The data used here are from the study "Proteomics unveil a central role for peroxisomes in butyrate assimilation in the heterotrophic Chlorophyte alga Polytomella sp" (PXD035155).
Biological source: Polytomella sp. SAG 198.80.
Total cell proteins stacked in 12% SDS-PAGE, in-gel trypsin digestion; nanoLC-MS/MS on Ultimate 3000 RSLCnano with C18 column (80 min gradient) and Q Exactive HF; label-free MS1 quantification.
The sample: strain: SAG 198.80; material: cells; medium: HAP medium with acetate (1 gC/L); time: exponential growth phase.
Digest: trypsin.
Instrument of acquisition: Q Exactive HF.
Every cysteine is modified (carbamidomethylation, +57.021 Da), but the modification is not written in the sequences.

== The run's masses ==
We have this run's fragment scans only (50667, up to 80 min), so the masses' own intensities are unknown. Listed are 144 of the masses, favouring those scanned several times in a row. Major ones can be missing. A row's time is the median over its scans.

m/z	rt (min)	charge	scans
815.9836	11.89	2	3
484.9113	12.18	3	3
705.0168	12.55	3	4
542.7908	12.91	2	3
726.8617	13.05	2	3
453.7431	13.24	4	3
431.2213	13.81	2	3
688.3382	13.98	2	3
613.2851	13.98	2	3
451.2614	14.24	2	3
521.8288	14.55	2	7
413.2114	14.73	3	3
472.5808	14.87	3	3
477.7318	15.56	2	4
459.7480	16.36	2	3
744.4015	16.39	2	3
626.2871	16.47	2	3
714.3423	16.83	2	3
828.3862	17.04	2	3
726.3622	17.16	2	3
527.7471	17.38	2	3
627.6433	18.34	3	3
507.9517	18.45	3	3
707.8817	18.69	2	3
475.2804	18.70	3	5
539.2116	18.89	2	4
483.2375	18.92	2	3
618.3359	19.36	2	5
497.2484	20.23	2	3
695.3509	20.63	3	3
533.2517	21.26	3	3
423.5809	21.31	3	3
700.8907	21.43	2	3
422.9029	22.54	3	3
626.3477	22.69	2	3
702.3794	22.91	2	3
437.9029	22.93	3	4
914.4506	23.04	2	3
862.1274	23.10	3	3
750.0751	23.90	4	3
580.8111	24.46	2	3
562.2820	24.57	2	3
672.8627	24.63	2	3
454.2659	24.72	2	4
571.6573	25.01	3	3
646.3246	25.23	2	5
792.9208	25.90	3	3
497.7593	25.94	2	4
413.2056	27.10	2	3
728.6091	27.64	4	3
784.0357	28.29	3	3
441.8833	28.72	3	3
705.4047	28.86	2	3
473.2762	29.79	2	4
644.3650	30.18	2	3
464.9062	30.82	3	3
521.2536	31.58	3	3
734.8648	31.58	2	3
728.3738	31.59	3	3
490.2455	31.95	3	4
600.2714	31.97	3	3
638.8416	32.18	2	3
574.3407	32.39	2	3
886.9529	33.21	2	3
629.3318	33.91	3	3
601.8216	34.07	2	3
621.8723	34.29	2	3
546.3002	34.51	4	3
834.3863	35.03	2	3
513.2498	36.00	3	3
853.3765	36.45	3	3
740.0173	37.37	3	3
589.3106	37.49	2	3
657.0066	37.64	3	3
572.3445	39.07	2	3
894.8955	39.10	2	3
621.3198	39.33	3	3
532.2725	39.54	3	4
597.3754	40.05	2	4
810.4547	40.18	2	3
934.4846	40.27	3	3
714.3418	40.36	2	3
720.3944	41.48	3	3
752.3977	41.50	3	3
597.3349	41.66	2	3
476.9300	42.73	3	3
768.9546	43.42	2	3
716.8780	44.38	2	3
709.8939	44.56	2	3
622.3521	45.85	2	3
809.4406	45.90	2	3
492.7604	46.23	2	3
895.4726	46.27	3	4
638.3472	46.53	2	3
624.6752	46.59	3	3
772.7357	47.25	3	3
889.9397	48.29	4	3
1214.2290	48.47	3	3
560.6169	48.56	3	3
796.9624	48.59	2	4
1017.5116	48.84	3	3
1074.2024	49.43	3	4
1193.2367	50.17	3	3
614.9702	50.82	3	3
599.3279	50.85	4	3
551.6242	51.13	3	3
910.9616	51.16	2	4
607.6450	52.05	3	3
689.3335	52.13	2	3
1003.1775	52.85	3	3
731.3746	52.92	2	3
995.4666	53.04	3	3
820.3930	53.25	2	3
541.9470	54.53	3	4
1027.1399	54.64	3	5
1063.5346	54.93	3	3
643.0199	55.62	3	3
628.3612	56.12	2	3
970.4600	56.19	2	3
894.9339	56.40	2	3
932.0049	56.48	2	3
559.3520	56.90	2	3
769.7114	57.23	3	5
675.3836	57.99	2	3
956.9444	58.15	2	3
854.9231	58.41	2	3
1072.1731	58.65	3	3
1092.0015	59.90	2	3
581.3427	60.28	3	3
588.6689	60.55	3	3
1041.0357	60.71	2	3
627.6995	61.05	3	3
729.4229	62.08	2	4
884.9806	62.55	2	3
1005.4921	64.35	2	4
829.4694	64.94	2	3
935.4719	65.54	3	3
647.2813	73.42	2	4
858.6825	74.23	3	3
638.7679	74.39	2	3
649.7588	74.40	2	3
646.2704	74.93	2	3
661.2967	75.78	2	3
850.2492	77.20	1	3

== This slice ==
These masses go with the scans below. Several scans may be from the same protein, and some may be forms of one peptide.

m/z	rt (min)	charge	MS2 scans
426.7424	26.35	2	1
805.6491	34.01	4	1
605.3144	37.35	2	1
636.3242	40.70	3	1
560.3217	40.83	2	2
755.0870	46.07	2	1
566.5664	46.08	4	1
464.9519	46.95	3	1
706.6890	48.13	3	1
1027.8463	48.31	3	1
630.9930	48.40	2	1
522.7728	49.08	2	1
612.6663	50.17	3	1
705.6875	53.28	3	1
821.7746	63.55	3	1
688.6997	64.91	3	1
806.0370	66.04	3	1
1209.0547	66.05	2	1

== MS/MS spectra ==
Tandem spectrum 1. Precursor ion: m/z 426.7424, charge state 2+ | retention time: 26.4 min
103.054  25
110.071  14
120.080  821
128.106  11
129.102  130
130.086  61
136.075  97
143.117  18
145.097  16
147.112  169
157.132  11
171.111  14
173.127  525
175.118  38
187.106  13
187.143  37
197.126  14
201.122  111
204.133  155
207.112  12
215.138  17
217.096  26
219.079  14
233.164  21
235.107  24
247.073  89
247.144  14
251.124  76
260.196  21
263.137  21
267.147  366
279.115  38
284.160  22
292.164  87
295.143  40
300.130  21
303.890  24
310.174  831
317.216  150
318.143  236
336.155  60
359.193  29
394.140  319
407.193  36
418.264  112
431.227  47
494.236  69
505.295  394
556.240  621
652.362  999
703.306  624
Candidates:
1) SLFSTIGK 99%
Source protein: Ribosomal protein L46 N-terminal domain-containing protein (PPAR00522_LOCUS7739, A0A7S0YE10, Polytomella parva)
Assignments: y1 at 147.112, y2 at 204.133, y3 at 317.216, y4 at 418.264, y5 at 505.295, y6 at 652.362, b2 at 201.122, y1-H2O at 129.102, y1-NH3 at 130.086, y2-NH3 at 187.106, a2 at 173.127, IG-CO internal at 143.117, IG internal at 171.111, TI-CO internal at 187.143, TI-H2O internal at 197.126, FS-CO internal at 207.112, TI internal at 215.138, FS-H2O internal at 217.096, FS internal at 235.107, FST-H2O internal at 318.143, FST internal at 336.155, STIG internal at 359.193, Imm-F at 120.080

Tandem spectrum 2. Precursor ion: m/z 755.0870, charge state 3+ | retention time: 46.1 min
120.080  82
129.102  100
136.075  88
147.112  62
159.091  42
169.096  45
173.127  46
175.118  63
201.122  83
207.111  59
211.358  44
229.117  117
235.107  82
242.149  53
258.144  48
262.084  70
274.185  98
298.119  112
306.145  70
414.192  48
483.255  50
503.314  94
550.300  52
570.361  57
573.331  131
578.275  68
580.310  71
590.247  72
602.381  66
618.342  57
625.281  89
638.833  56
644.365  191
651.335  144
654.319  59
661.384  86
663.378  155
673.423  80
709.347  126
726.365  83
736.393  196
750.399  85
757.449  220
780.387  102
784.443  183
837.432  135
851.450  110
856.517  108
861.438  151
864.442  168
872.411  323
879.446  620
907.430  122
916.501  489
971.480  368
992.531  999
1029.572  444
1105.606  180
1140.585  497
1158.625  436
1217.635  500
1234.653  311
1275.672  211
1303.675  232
Candidates:
1) VEIAHLSELIELDQAVVEKK 99%
Source protein: PCI domain-containing protein (PPAR00522_LOCUS14020, A0A7S0V359, Polytomella parva)
Assignments: y1 at 147.112, y4 at 503.314, y5 at 602.381, y6 at 673.423, y8 at 916.501, y9 at 1029.572, y10 at 1158.625, b2 at 229.117, b5 at 550.300, b6 at 663.378, b7 at 750.399, b8 at 879.446, b9 at 992.531, b10 at 1105.606, b11 at 1234.653, y1-H2O at 129.102, y7-NH3 at 784.443, b8-H2O at 861.438, a2 at 201.122, a8 at 851.450, DQAV internal at 414.192

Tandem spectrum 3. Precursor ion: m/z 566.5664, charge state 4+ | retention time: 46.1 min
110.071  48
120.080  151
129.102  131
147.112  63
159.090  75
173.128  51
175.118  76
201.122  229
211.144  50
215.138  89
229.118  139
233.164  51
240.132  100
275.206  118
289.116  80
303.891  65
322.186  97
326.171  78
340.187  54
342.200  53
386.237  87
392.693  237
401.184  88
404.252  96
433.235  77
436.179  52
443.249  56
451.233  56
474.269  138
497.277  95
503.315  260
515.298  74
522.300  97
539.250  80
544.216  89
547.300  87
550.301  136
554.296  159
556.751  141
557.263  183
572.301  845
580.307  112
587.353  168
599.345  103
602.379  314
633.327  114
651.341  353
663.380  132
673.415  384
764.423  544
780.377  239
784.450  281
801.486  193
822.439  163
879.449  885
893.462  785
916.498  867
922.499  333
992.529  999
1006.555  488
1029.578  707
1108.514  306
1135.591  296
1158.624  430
The same neutral mass as scan 2, in a different charge state and at about the same time. Recurring here: scan 2's b9, y1, y4, y5, y6, y8, y9 and y10.
Candidates:
1) VEIAHLSELIELDQAVVEKK 99%
Source protein: PCI domain-containing protein (PPAR00522_LOCUS14020, A0A7S0V359, Polytomella parva)
Assignments: y1 at 147.112, y2 at 275.206, y3 at 404.252, y4 at 503.315, y5 at 602.379, y6 at 673.415, y7 at 801.486, y8 at 916.498, y9 at 1029.578, y9 2+ at 515.298, y10 at 1158.624, b2 at 229.118, b3 at 342.200, b5 at 550.301, b6 at 663.380, b8 at 879.449, b9 at 992.529, y1-H2O at 129.102, y3-H2O at 386.237, y7-NH3 at 784.450, b15-H2O 2+ at 822.439, a2 at 201.122, a5 at 522.300, IAH internal at 322.186, LSEL internal at 443.249, Imm-H at 110.071

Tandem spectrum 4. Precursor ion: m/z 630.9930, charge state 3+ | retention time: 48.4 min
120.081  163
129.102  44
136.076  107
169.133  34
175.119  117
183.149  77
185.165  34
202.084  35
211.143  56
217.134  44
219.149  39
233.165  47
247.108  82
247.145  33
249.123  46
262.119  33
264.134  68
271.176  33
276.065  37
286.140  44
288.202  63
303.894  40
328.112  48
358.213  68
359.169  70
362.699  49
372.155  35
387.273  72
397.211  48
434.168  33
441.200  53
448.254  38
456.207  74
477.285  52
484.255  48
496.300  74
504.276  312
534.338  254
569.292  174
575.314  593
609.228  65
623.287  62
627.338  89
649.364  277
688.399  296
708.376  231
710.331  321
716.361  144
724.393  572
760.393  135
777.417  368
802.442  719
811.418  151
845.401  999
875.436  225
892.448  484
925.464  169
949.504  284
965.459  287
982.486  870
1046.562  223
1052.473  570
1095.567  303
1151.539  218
Candidates:
1) QYPIFFIGNSPMAHLR 99%
Source protein: Ribosomal protein L46 N-terminal domain-containing protein (PPAR00522_LOCUS7739, A0A7S0YE10, Polytomella parva)
Assignments: y1 at 175.119, y2 at 288.202, y4 at 496.300, y5 at 627.338, y6 at 724.393, y6 2+ at 362.699, y7 at 811.418, y8 at 925.464, y9 at 982.486, y10 at 1095.567, y2-NH3 at 271.176, y7-H2O 2+ at 397.211, y9-NH3 at 965.459, b3-NH3 at 372.155, b4-H2O at 484.255, a2 at 264.134, PIF internal at 358.213, Imm-F at 120.081, Imm-Y at 136.076
Looks chimeric with: GGYSNFLVCDQDFVLR, charge 3, m/z 630.63; its peaks: y3 at 387.273, y4 at 534.338, y5 at 649.364, y7 at 892.448

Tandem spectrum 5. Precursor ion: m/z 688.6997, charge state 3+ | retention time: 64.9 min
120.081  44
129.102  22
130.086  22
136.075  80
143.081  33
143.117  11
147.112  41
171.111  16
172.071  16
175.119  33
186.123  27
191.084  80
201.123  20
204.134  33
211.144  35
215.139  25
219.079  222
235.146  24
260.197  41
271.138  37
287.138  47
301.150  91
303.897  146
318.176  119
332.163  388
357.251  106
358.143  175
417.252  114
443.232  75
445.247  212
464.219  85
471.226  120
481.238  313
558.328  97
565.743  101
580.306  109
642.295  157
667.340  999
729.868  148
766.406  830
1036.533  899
Candidates:
1) SMLIIPEMIGNVVSVYNGK 99%
Source protein: 40S ribosomal protein S15 (PPAR00522_LOCUS2500, A0A7S0UPX5, Polytomella parva)
Assignments: y1 at 147.112, y2 at 204.134, y3 at 318.176, y4 at 481.238, y5 at 580.306, y6 at 667.340, y7 at 766.406, y10 at 1036.533, b2 at 219.079, b3 at 332.163, b4 at 445.247, b5 at 558.328, y1-H2O at 129.102, y1-NH3 at 130.086, y2-H2O at 186.123, y3-NH3 at 301.150, a2 at 191.084, a4 at 417.252, IG-CO internal at 143.117, IG internal at 171.111, GN internal at 172.071, IP internal at 211.144, GNV internal at 271.138, PEM internal at 358.143, IPEM internal at 471.226, Imm-Y at 136.075

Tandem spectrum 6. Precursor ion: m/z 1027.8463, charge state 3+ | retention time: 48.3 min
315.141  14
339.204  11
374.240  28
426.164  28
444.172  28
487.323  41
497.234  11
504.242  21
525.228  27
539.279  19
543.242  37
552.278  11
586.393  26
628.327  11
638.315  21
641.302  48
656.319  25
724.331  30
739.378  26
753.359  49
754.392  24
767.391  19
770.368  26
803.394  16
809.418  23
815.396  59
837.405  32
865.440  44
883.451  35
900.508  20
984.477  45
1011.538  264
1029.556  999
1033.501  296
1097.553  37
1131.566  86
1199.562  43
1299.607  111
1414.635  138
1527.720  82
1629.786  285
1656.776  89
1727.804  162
Candidates:
1) TAANSIYVPVPLQAEIDCQSGILHAEER 90%
Source protein: PCI domain-containing protein (PPAR00522_LOCUS14020, A0A7S0V359, Polytomella parva)
Assignments: y4 at 504.242, y5 at 641.302, y6 at 754.392, y9 at 1011.538, y11 at 1299.607, y12 at 1414.635, y13 at 1527.720, y14 at 1656.776, y15 at 1727.804, y18 2+ at 1033.501, y20 2+ at 1131.566, b8-NH3 at 803.394, PLQ internal at 339.204

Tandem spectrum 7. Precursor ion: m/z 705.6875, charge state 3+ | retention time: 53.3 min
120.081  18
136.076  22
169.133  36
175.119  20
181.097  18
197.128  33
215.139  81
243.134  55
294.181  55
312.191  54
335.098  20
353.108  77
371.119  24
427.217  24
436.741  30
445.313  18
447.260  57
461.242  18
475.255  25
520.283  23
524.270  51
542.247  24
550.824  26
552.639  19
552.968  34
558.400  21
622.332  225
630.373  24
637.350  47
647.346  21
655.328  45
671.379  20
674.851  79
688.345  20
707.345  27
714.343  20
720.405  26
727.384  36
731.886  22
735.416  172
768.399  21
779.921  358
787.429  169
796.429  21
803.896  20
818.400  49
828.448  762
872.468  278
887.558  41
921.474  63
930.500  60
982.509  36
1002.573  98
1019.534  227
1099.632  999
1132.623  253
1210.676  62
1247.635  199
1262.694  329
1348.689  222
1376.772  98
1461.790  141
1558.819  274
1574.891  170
Candidates:
1) EDGSAPPLTDLFHIGQYVR 99%
Source protein: S1 motif domain-containing protein (PPAR00522_LOCUS9000, A0A7S0UUT8, Polytomella parva)
Assignments: y1 at 175.119, y5 at 622.332, y6 at 735.416, y7 at 872.468, y7 2+ at 436.741, y8 at 1019.534, y9 at 1132.623, y10 at 1247.635, y11 at 1348.689, y11 2+ at 674.851, y12 at 1461.790, y13 at 1558.819, y13 2+ at 779.921, y14 2+ at 828.448, b4-H2O at 371.119, LT-H2O internal at 197.128, LT internal at 215.139, PLT-H2O internal at 294.181, PLT internal at 312.191, PLTD internal at 427.217, PPLTD internal at 524.270, PPLTDL internal at 637.350, Imm-F at 120.081, Imm-Y at 136.076

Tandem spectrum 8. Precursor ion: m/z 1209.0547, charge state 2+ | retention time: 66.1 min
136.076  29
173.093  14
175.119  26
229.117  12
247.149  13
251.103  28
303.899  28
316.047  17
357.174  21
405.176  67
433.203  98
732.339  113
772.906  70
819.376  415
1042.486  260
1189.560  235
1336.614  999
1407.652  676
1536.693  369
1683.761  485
Candidates:
1) TAYSYFFEAFEQLSALDEER with an M+1 precursor 99%
Source protein: PCI domain-containing protein (PPAR00522_LOCUS14020, A0A7S0V359, Polytomella parva)
Assignments: y1 at 175.119, y3 at 433.203, y6 at 732.339, y7 at 819.376, y10 at 1189.560, y11 at 1336.614, y12 at 1407.652, y13 at 1536.693, y14 at 1683.761, b2 at 173.093, y9-H2O at 1042.486, b4-H2O at 405.176, LD internal at 229.117, Imm-Y at 136.076

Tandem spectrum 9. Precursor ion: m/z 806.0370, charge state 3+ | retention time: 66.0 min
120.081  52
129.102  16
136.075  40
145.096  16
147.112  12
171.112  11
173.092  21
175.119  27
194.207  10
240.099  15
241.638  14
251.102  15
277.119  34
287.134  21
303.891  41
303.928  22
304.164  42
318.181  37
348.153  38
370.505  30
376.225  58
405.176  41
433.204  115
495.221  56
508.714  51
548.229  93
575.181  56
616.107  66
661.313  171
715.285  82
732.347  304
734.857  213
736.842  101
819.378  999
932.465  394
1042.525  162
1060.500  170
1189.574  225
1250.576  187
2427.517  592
Candidates:
1) TAYSYFFEAFEQLSALDEER 99%
Source protein: PCI domain-containing protein (PPAR00522_LOCUS14020, A0A7S0V359, Polytomella parva)
Assignments: y1 at 175.119, y2 at 304.164, y3 at 433.204, y4 at 548.229, y5 at 661.313, y6 at 732.347, y7 at 819.378, y8 at 932.465, y10 at 1189.574, b2 at 173.092, y2-NH3 at 287.134, b4-H2O at 405.176, a2 at 145.096, YS internal at 251.102, FE internal at 277.119, FEA internal at 348.153, FFEA internal at 495.221, Imm-F at 120.081, Imm-Y at 136.075

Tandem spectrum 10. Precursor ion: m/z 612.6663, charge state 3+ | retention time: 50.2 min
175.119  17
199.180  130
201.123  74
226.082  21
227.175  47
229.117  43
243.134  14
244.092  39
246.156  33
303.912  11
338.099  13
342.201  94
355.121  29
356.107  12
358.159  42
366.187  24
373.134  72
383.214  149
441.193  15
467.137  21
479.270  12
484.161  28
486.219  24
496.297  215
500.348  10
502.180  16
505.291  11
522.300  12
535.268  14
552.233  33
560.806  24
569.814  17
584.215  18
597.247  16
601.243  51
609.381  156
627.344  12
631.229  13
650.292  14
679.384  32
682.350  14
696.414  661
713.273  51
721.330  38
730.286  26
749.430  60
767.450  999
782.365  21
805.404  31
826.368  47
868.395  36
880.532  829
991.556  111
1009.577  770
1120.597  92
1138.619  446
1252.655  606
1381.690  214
Candidates:
1) LLDLENEELASLLHAR 99%
Source protein: 40S ribosomal protein S15 (PPAR00522_LOCUS2500, A0A7S0UPX5, Polytomella parva)
Assignments: y1 at 175.119, y2 at 246.156, y3 at 383.214, y4 at 496.297, y5 at 609.381, y6 at 696.414, y7 at 767.450, y8 at 880.532, y9 at 1009.577, y9 2+ at 505.291, y10 at 1138.619, y10 2+ at 569.814, y11 at 1252.655, y14 2+ at 805.404, b2 at 227.175, b3 at 342.201, y3-NH3 at 366.187, y4-NH3 at 479.270, y6-NH3 at 679.384, y10-H2O 2+ at 560.806, y12-H2O 2+ at 682.350, a2 at 199.180, SL internal at 201.123, EN-H2O internal at 226.082, LD internal at 229.117, LE internal at 243.134, EN internal at 244.092, DLE internal at 358.159, ENE internal at 373.134, LENE internal at 486.219, ENEE internal at 502.180

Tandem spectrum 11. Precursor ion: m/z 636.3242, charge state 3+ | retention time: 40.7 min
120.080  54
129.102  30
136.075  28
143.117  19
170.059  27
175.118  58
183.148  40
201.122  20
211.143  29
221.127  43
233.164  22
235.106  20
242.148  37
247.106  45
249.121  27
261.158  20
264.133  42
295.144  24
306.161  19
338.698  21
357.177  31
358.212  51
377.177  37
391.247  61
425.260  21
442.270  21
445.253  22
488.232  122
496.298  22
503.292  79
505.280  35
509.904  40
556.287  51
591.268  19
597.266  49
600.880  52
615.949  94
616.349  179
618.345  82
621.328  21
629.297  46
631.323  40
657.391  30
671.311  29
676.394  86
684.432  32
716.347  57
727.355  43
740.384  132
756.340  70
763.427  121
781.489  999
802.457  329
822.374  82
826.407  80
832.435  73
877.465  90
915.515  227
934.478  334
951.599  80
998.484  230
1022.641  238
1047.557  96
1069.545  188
Against scan 4, the neutral mass is about 15.99 Da heavier. The peaks in common include scan 4's y1 and y4. Shifted by that mass: that scan's y6 to 740.384, y9 to 998.484.
Candidates:
1) QYPIFFIGNSPM[Oxidation]AHLR 90%
Source protein: Ribosomal protein L46 N-terminal domain-containing protein (PPAR00522_LOCUS7739, A0A7S0YE10, Polytomella parva)
Assignments: y1 at 175.118, y3 at 425.260, y4 at 496.298, y6 at 740.384, y9 at 998.484, y10 2+ at 556.287, y8-CH4SO at 877.465, y9-CH4SO at 934.478, b5-H2O at 631.323, a2 at 264.133, Imm-F at 120.080, Imm-Y at 136.075

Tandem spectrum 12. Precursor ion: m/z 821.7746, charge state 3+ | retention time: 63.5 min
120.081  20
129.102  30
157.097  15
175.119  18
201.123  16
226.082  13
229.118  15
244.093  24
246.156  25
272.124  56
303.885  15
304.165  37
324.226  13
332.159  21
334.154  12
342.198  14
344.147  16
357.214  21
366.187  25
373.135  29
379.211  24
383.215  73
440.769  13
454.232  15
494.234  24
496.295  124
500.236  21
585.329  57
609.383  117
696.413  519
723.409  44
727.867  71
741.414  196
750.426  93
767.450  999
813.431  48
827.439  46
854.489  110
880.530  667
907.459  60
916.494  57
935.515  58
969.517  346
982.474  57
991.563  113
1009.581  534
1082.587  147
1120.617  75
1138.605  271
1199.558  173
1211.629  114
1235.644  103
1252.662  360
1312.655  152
Relative to scan 10, this peptide measures about 627.32 Da heavier. Recurring here: scan 10's y4, y5, y6, y7, y8, y9, y10 and y11. Shifted by that mass: that scan's b2 to 854.489 (b8 here), b3 to 969.517 (b9 here).
Candidates:
1) GVDLDKLLDLENEELASLLHAR 99%
Source protein: 40S ribosomal protein S15 (PPAR00522_LOCUS2500, A0A7S0UPX5, Polytomella parva)
Assignments: y1 at 175.119, y2 at 246.156, y3 at 383.215, y4 at 496.295, y5 at 609.383, y6 at 696.413, y7 at 767.450, y8 at 880.530, y8 2+ at 440.769, y9 at 1009.581, y10 at 1138.605, y11 at 1252.662, b2 at 157.097, b3 at 272.124, b5 at 500.236, b7 at 741.414, b8 at 854.489, b9 at 969.517, b11 at 1211.629, b13 2+ at 727.867, y3-NH3 at 366.187, y7-NH3 at 750.426, y9-H2O at 991.563, y10-H2O at 1120.617, y11-NH3 at 1235.644, b7-H2O at 723.409, a2 at 129.102, SL internal at 201.123, EN-H2O internal at 226.082, DL internal at 229.118, EN internal at 244.093, DLD internal at 344.147, LDK internal at 357.214, ENE internal at 373.135

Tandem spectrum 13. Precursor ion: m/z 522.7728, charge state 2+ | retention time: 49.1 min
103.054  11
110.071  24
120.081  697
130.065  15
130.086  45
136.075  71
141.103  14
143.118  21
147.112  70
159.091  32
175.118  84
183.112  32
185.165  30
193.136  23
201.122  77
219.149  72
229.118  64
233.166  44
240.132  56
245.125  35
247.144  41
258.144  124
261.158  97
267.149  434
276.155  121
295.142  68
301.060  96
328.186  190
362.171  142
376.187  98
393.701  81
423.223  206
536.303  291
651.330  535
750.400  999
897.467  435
Candidates:
1) FFVDLFEK 99%
Source protein: S1 motif domain-containing protein (PPAR00522_LOCUS9000, A0A7S0UUT8, Polytomella parva)
Assignments: y1 at 147.112, y2 at 276.155, y3 at 423.223, y4 at 536.303, y5 at 651.330, y6 at 750.400, y7 at 897.467, b2 at 295.142, y1-NH3 at 130.086, y2-H2O at 258.144, a2 at 267.149, DL-CO internal at 201.122, FV-CO internal at 219.149, DL internal at 229.118, LF-CO internal at 233.166, FV internal at 247.144, LF internal at 261.158, VDL internal at 328.186, FVD internal at 362.171, DLF internal at 376.187, Imm-F at 120.081

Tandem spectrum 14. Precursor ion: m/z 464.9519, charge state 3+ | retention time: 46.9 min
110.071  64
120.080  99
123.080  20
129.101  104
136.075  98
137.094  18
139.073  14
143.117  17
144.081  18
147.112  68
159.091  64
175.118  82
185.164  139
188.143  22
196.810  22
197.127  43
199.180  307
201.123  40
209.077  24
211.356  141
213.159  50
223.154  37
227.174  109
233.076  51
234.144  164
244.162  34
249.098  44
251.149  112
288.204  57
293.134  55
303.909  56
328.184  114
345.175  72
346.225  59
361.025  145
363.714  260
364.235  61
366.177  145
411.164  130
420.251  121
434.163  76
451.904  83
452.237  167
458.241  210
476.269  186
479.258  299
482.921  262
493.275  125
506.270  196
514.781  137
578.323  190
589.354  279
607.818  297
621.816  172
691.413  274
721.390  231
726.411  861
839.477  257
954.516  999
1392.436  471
Candidates:
1) LLLVDIHLLESK 99%
Source protein: PCI domain-containing protein (PPAR00522_LOCUS14020, A0A7S0V359, Polytomella parva)
Assignments: y1 at 147.112, y2 at 234.144, y4 at 476.269, y5 at 589.354, y6 at 726.411, y7 2+ at 420.251, y8 at 954.516, b2 at 227.174, y1-H2O at 129.101, y3-H2O at 345.175, a2 at 199.180, LVD internal at 328.184, IHL internal at 364.235, DIH internal at 366.177, DIHL internal at 479.258, HLLE internal at 493.275, Imm-H at 110.071

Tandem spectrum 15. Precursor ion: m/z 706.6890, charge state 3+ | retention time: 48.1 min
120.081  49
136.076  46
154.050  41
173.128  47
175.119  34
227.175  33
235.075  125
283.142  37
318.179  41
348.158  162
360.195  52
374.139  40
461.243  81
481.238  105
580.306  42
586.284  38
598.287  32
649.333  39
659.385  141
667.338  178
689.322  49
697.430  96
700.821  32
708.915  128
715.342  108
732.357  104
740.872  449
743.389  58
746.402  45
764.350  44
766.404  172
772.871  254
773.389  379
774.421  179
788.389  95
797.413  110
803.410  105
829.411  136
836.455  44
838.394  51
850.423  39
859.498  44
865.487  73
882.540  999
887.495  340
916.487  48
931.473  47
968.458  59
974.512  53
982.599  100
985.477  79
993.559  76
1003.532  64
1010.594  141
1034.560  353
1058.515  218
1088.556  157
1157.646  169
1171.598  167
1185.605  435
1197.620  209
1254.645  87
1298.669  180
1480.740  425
Against scan 5, the neutral mass is about 53.97 Da heavier. The peaks in common include that scan's y3, y4, y5, y6 and y7.
Candidates:
1) SM[Oxidation]LIIPEMIGNVVSVYNGK + a potassium ion in place of a proton (+37.956 Da) (site open) 90%
Source protein: 40S ribosomal protein S15 (PPAR00522_LOCUS2500, A0A7S0UPX5, Polytomella parva)
Assignments: y3 at 318.179, y4 at 481.238, y5 at 580.306, y6 at 667.338, y7 at 766.404, y8 at 865.487, y14 2+ at 772.871, y15 2+ at 829.411, b2 at 235.075, b3 at 348.158, b4 at 461.243, b7 at 838.394, y6-H2O at 649.333, y13-H2O 2+ at 715.342, y14-NH3 2+ at 764.350, Imm-Y at 136.076

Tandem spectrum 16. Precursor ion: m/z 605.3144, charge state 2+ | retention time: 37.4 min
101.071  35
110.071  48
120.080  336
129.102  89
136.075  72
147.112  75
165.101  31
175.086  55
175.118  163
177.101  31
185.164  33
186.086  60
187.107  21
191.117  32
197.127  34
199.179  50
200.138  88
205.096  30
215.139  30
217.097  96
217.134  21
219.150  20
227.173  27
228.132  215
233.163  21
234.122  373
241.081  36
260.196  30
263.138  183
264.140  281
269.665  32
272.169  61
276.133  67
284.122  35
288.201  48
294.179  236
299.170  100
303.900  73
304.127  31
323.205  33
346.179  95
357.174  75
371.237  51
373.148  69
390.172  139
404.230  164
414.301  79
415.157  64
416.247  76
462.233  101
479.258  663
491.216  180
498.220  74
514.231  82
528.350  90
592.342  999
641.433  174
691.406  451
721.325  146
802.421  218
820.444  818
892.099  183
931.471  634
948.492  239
Candidates:
1) NFQEVLGQFK 99%
Source protein: PCI domain-containing protein (PPAR00522_LOCUS14020, A0A7S0V359, Polytomella parva)
Assignments: y1 at 147.112, y2 at 294.179, y4 at 479.258, y5 at 592.342, y6 at 691.406, y7 at 820.444, y8 at 948.492, b3 at 390.172, y1-H2O at 129.102, y4-NH3 at 462.233, y8-NH3 at 931.471, b3-NH3 at 373.148, a2 at 234.122, GQ internal at 186.086, FQ internal at 276.133, LGQ internal at 299.170, QEV internal at 357.174, Imm-Q at 101.071, Imm-F at 120.080

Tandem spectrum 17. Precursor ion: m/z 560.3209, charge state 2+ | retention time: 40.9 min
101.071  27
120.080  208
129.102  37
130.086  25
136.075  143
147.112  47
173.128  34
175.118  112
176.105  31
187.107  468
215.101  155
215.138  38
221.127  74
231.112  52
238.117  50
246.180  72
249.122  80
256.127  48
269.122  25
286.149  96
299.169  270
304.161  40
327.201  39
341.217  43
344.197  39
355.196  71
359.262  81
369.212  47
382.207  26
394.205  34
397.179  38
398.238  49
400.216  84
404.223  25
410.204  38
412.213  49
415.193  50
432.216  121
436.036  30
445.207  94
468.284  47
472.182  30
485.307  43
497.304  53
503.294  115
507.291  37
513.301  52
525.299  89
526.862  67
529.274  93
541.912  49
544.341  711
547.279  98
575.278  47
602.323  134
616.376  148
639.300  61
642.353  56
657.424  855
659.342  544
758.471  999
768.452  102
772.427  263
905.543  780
Candidates:
1) DVFTIGQIVK 99%
Source protein: S1 motif domain-containing protein (PPAR00522_LOCUS9000, A0A7S0UUT8, Polytomella parva)
Assignments: y1 at 147.112, y2 at 246.180, y3 at 359.262, y5 at 544.341, y6 at 657.424, y7 at 758.471, y8 at 905.543, b2 at 215.101, y1-H2O at 129.102, y1-NH3 at 130.086, b4-H2O at 445.207, a2 at 187.107, TI internal at 215.138, FT-CO internal at 221.127, FT-H2O internal at 231.112, FT internal at 249.122, IGQ internal at 299.169, QIV internal at 341.217, GQIV internal at 398.238, TIGQ internal at 400.216, Imm-Q at 101.071, Imm-F at 120.080

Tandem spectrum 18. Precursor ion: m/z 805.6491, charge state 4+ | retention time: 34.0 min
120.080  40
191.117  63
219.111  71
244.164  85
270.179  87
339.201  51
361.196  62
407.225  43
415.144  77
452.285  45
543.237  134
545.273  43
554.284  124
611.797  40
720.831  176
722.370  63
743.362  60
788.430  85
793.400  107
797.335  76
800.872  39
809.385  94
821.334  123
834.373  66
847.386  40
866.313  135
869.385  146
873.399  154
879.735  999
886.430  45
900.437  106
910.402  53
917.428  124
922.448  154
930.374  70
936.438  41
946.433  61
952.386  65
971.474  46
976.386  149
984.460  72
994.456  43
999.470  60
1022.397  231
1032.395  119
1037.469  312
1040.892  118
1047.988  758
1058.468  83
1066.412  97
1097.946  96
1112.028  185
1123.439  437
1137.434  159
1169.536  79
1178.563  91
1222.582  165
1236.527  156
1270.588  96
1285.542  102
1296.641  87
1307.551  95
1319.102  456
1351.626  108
Candidates:
1) GVLLSLPSDDKPFIAGEEEGKDEASSSAAATK 99%
Source protein: S1 motif domain-containing protein (PPAR00522_LOCUS9000, A0A7S0UUT8, Polytomella parva)
Assignments: y8 at 722.370, y9 at 793.400, y10 at 922.448, y11 at 1037.469, y13 at 1222.582, y13 2+ at 611.797, y14 at 1351.626, y18 2+ at 869.385, y20 2+ at 999.470, y21 2+ at 1047.988, y22 2+ at 1112.028, y23 2+ at 1169.536, y25 2+ at 1270.588, y25 3+ at 847.386, y26 2+ at 1319.102, y26 3+ at 879.735, y27 3+ at 917.428, y28 3+ at 946.433, b3 at 270.179, b5-H2O at 452.285, PSDD internal at 415.144, PSDDK internal at 543.237, Imm-F at 120.080

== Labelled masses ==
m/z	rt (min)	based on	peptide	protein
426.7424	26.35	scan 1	SLFSTIGK	Ribosomal protein L46 N-terminal domain-containing protein (A0A7S0YE10)
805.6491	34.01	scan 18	GVLLSLPSDDKPFIAGEEEGKDEASSSAAATK	S1 motif domain-containing protein (A0A7S0UUT8)
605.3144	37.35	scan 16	NFQEVLGQFK	PCI domain-containing protein (A0A7S0V359)
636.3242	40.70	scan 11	QYPIFFIGNSPM[Oxidation]AHLR	Ribosomal protein L46 N-terminal domain-containing protein (A0A7S0YE10)
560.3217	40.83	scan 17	DVFTIGQIVK	S1 motif domain-containing protein (A0A7S0UUT8)
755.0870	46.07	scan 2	VEIAHLSELIELDQAVVEKK	PCI domain-containing protein (A0A7S0V359)
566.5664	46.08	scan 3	VEIAHLSELIELDQAVVEKK	PCI domain-containing protein (A0A7S0V359)
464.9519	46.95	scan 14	LLLVDIHLLESK	PCI domain-containing protein (A0A7S0V359)
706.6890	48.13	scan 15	SM[Oxidation]LIIPEMIGNVVSVYNGK, carrying a potassium ion in place of a proton (+37.956 Da) at an undetermined site	40S ribosomal protein S15 (A0A7S0UPX5)
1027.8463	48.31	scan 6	TAANSIYVPVPLQAEIDCQSGILHAEER	PCI domain-containing protein (A0A7S0V359)
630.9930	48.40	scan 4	QYPIFFIGNSPMAHLR	Ribosomal protein L46 N-terminal domain-containing protein (A0A7S0YE10)
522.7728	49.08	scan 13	FFVDLFEK	S1 motif domain-containing protein (A0A7S0UUT8)
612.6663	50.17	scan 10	LLDLENEELASLLHAR	40S ribosomal protein S15 (A0A7S0UPX5)
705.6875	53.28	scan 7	EDGSAPPLTDLFHIGQYVR	S1 motif domain-containing protein (A0A7S0UUT8)
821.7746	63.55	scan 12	GVDLDKLLDLENEELASLLHAR	40S ribosomal protein S15 (A0A7S0UPX5)
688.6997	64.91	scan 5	SMLIIPEMIGNVVSVYNGK	40S ribosomal protein S15 (A0A7S0UPX5)
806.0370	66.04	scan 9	TAYSYFFEAFEQLSALDEER	PCI domain-containing protein (A0A7S0V359)
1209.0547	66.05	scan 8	TAYSYFFEAFEQLSALDEER with an M+1 precursor	PCI domain-containing protein (A0A7S0V359)

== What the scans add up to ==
- Scans 1, 4 and 11: 2 peptides of Ribosomal protein L46 N-terminal domain-containing protein (PPAR00522_LOCUS7739, A0A7S0YE10, Polytomella parva). These scans cover residues 156-179 of its 237 residues.
- Scans 2, 3, 6, 8, 9, 14 and 16: 5 peptides of PCI domain-containing protein (PPAR00522_LOCUS14020, A0A7S0V359, Polytomella parva). These scans cover residues 161-172, 192-219, 223-242, 297-306 and 341-360 of its 421 residues.
- Scans 5, 10, 12 and 15: 3 peptides of 40S ribosomal protein S15 (PPAR00522_LOCUS2500, A0A7S0UPX5, Polytomella parva). These scans cover residues 30-51 and 93-111 of its 156 residues.
- Scans 7, 13, 17 and 18: 4 peptides of S1 motif domain-containing protein (PPAR00522_LOCUS9000, A0A7S0UUT8, Polytomella parva). These scans cover residues 142-160, 453-484, 685-694 and 766-773 of its 1047 residues.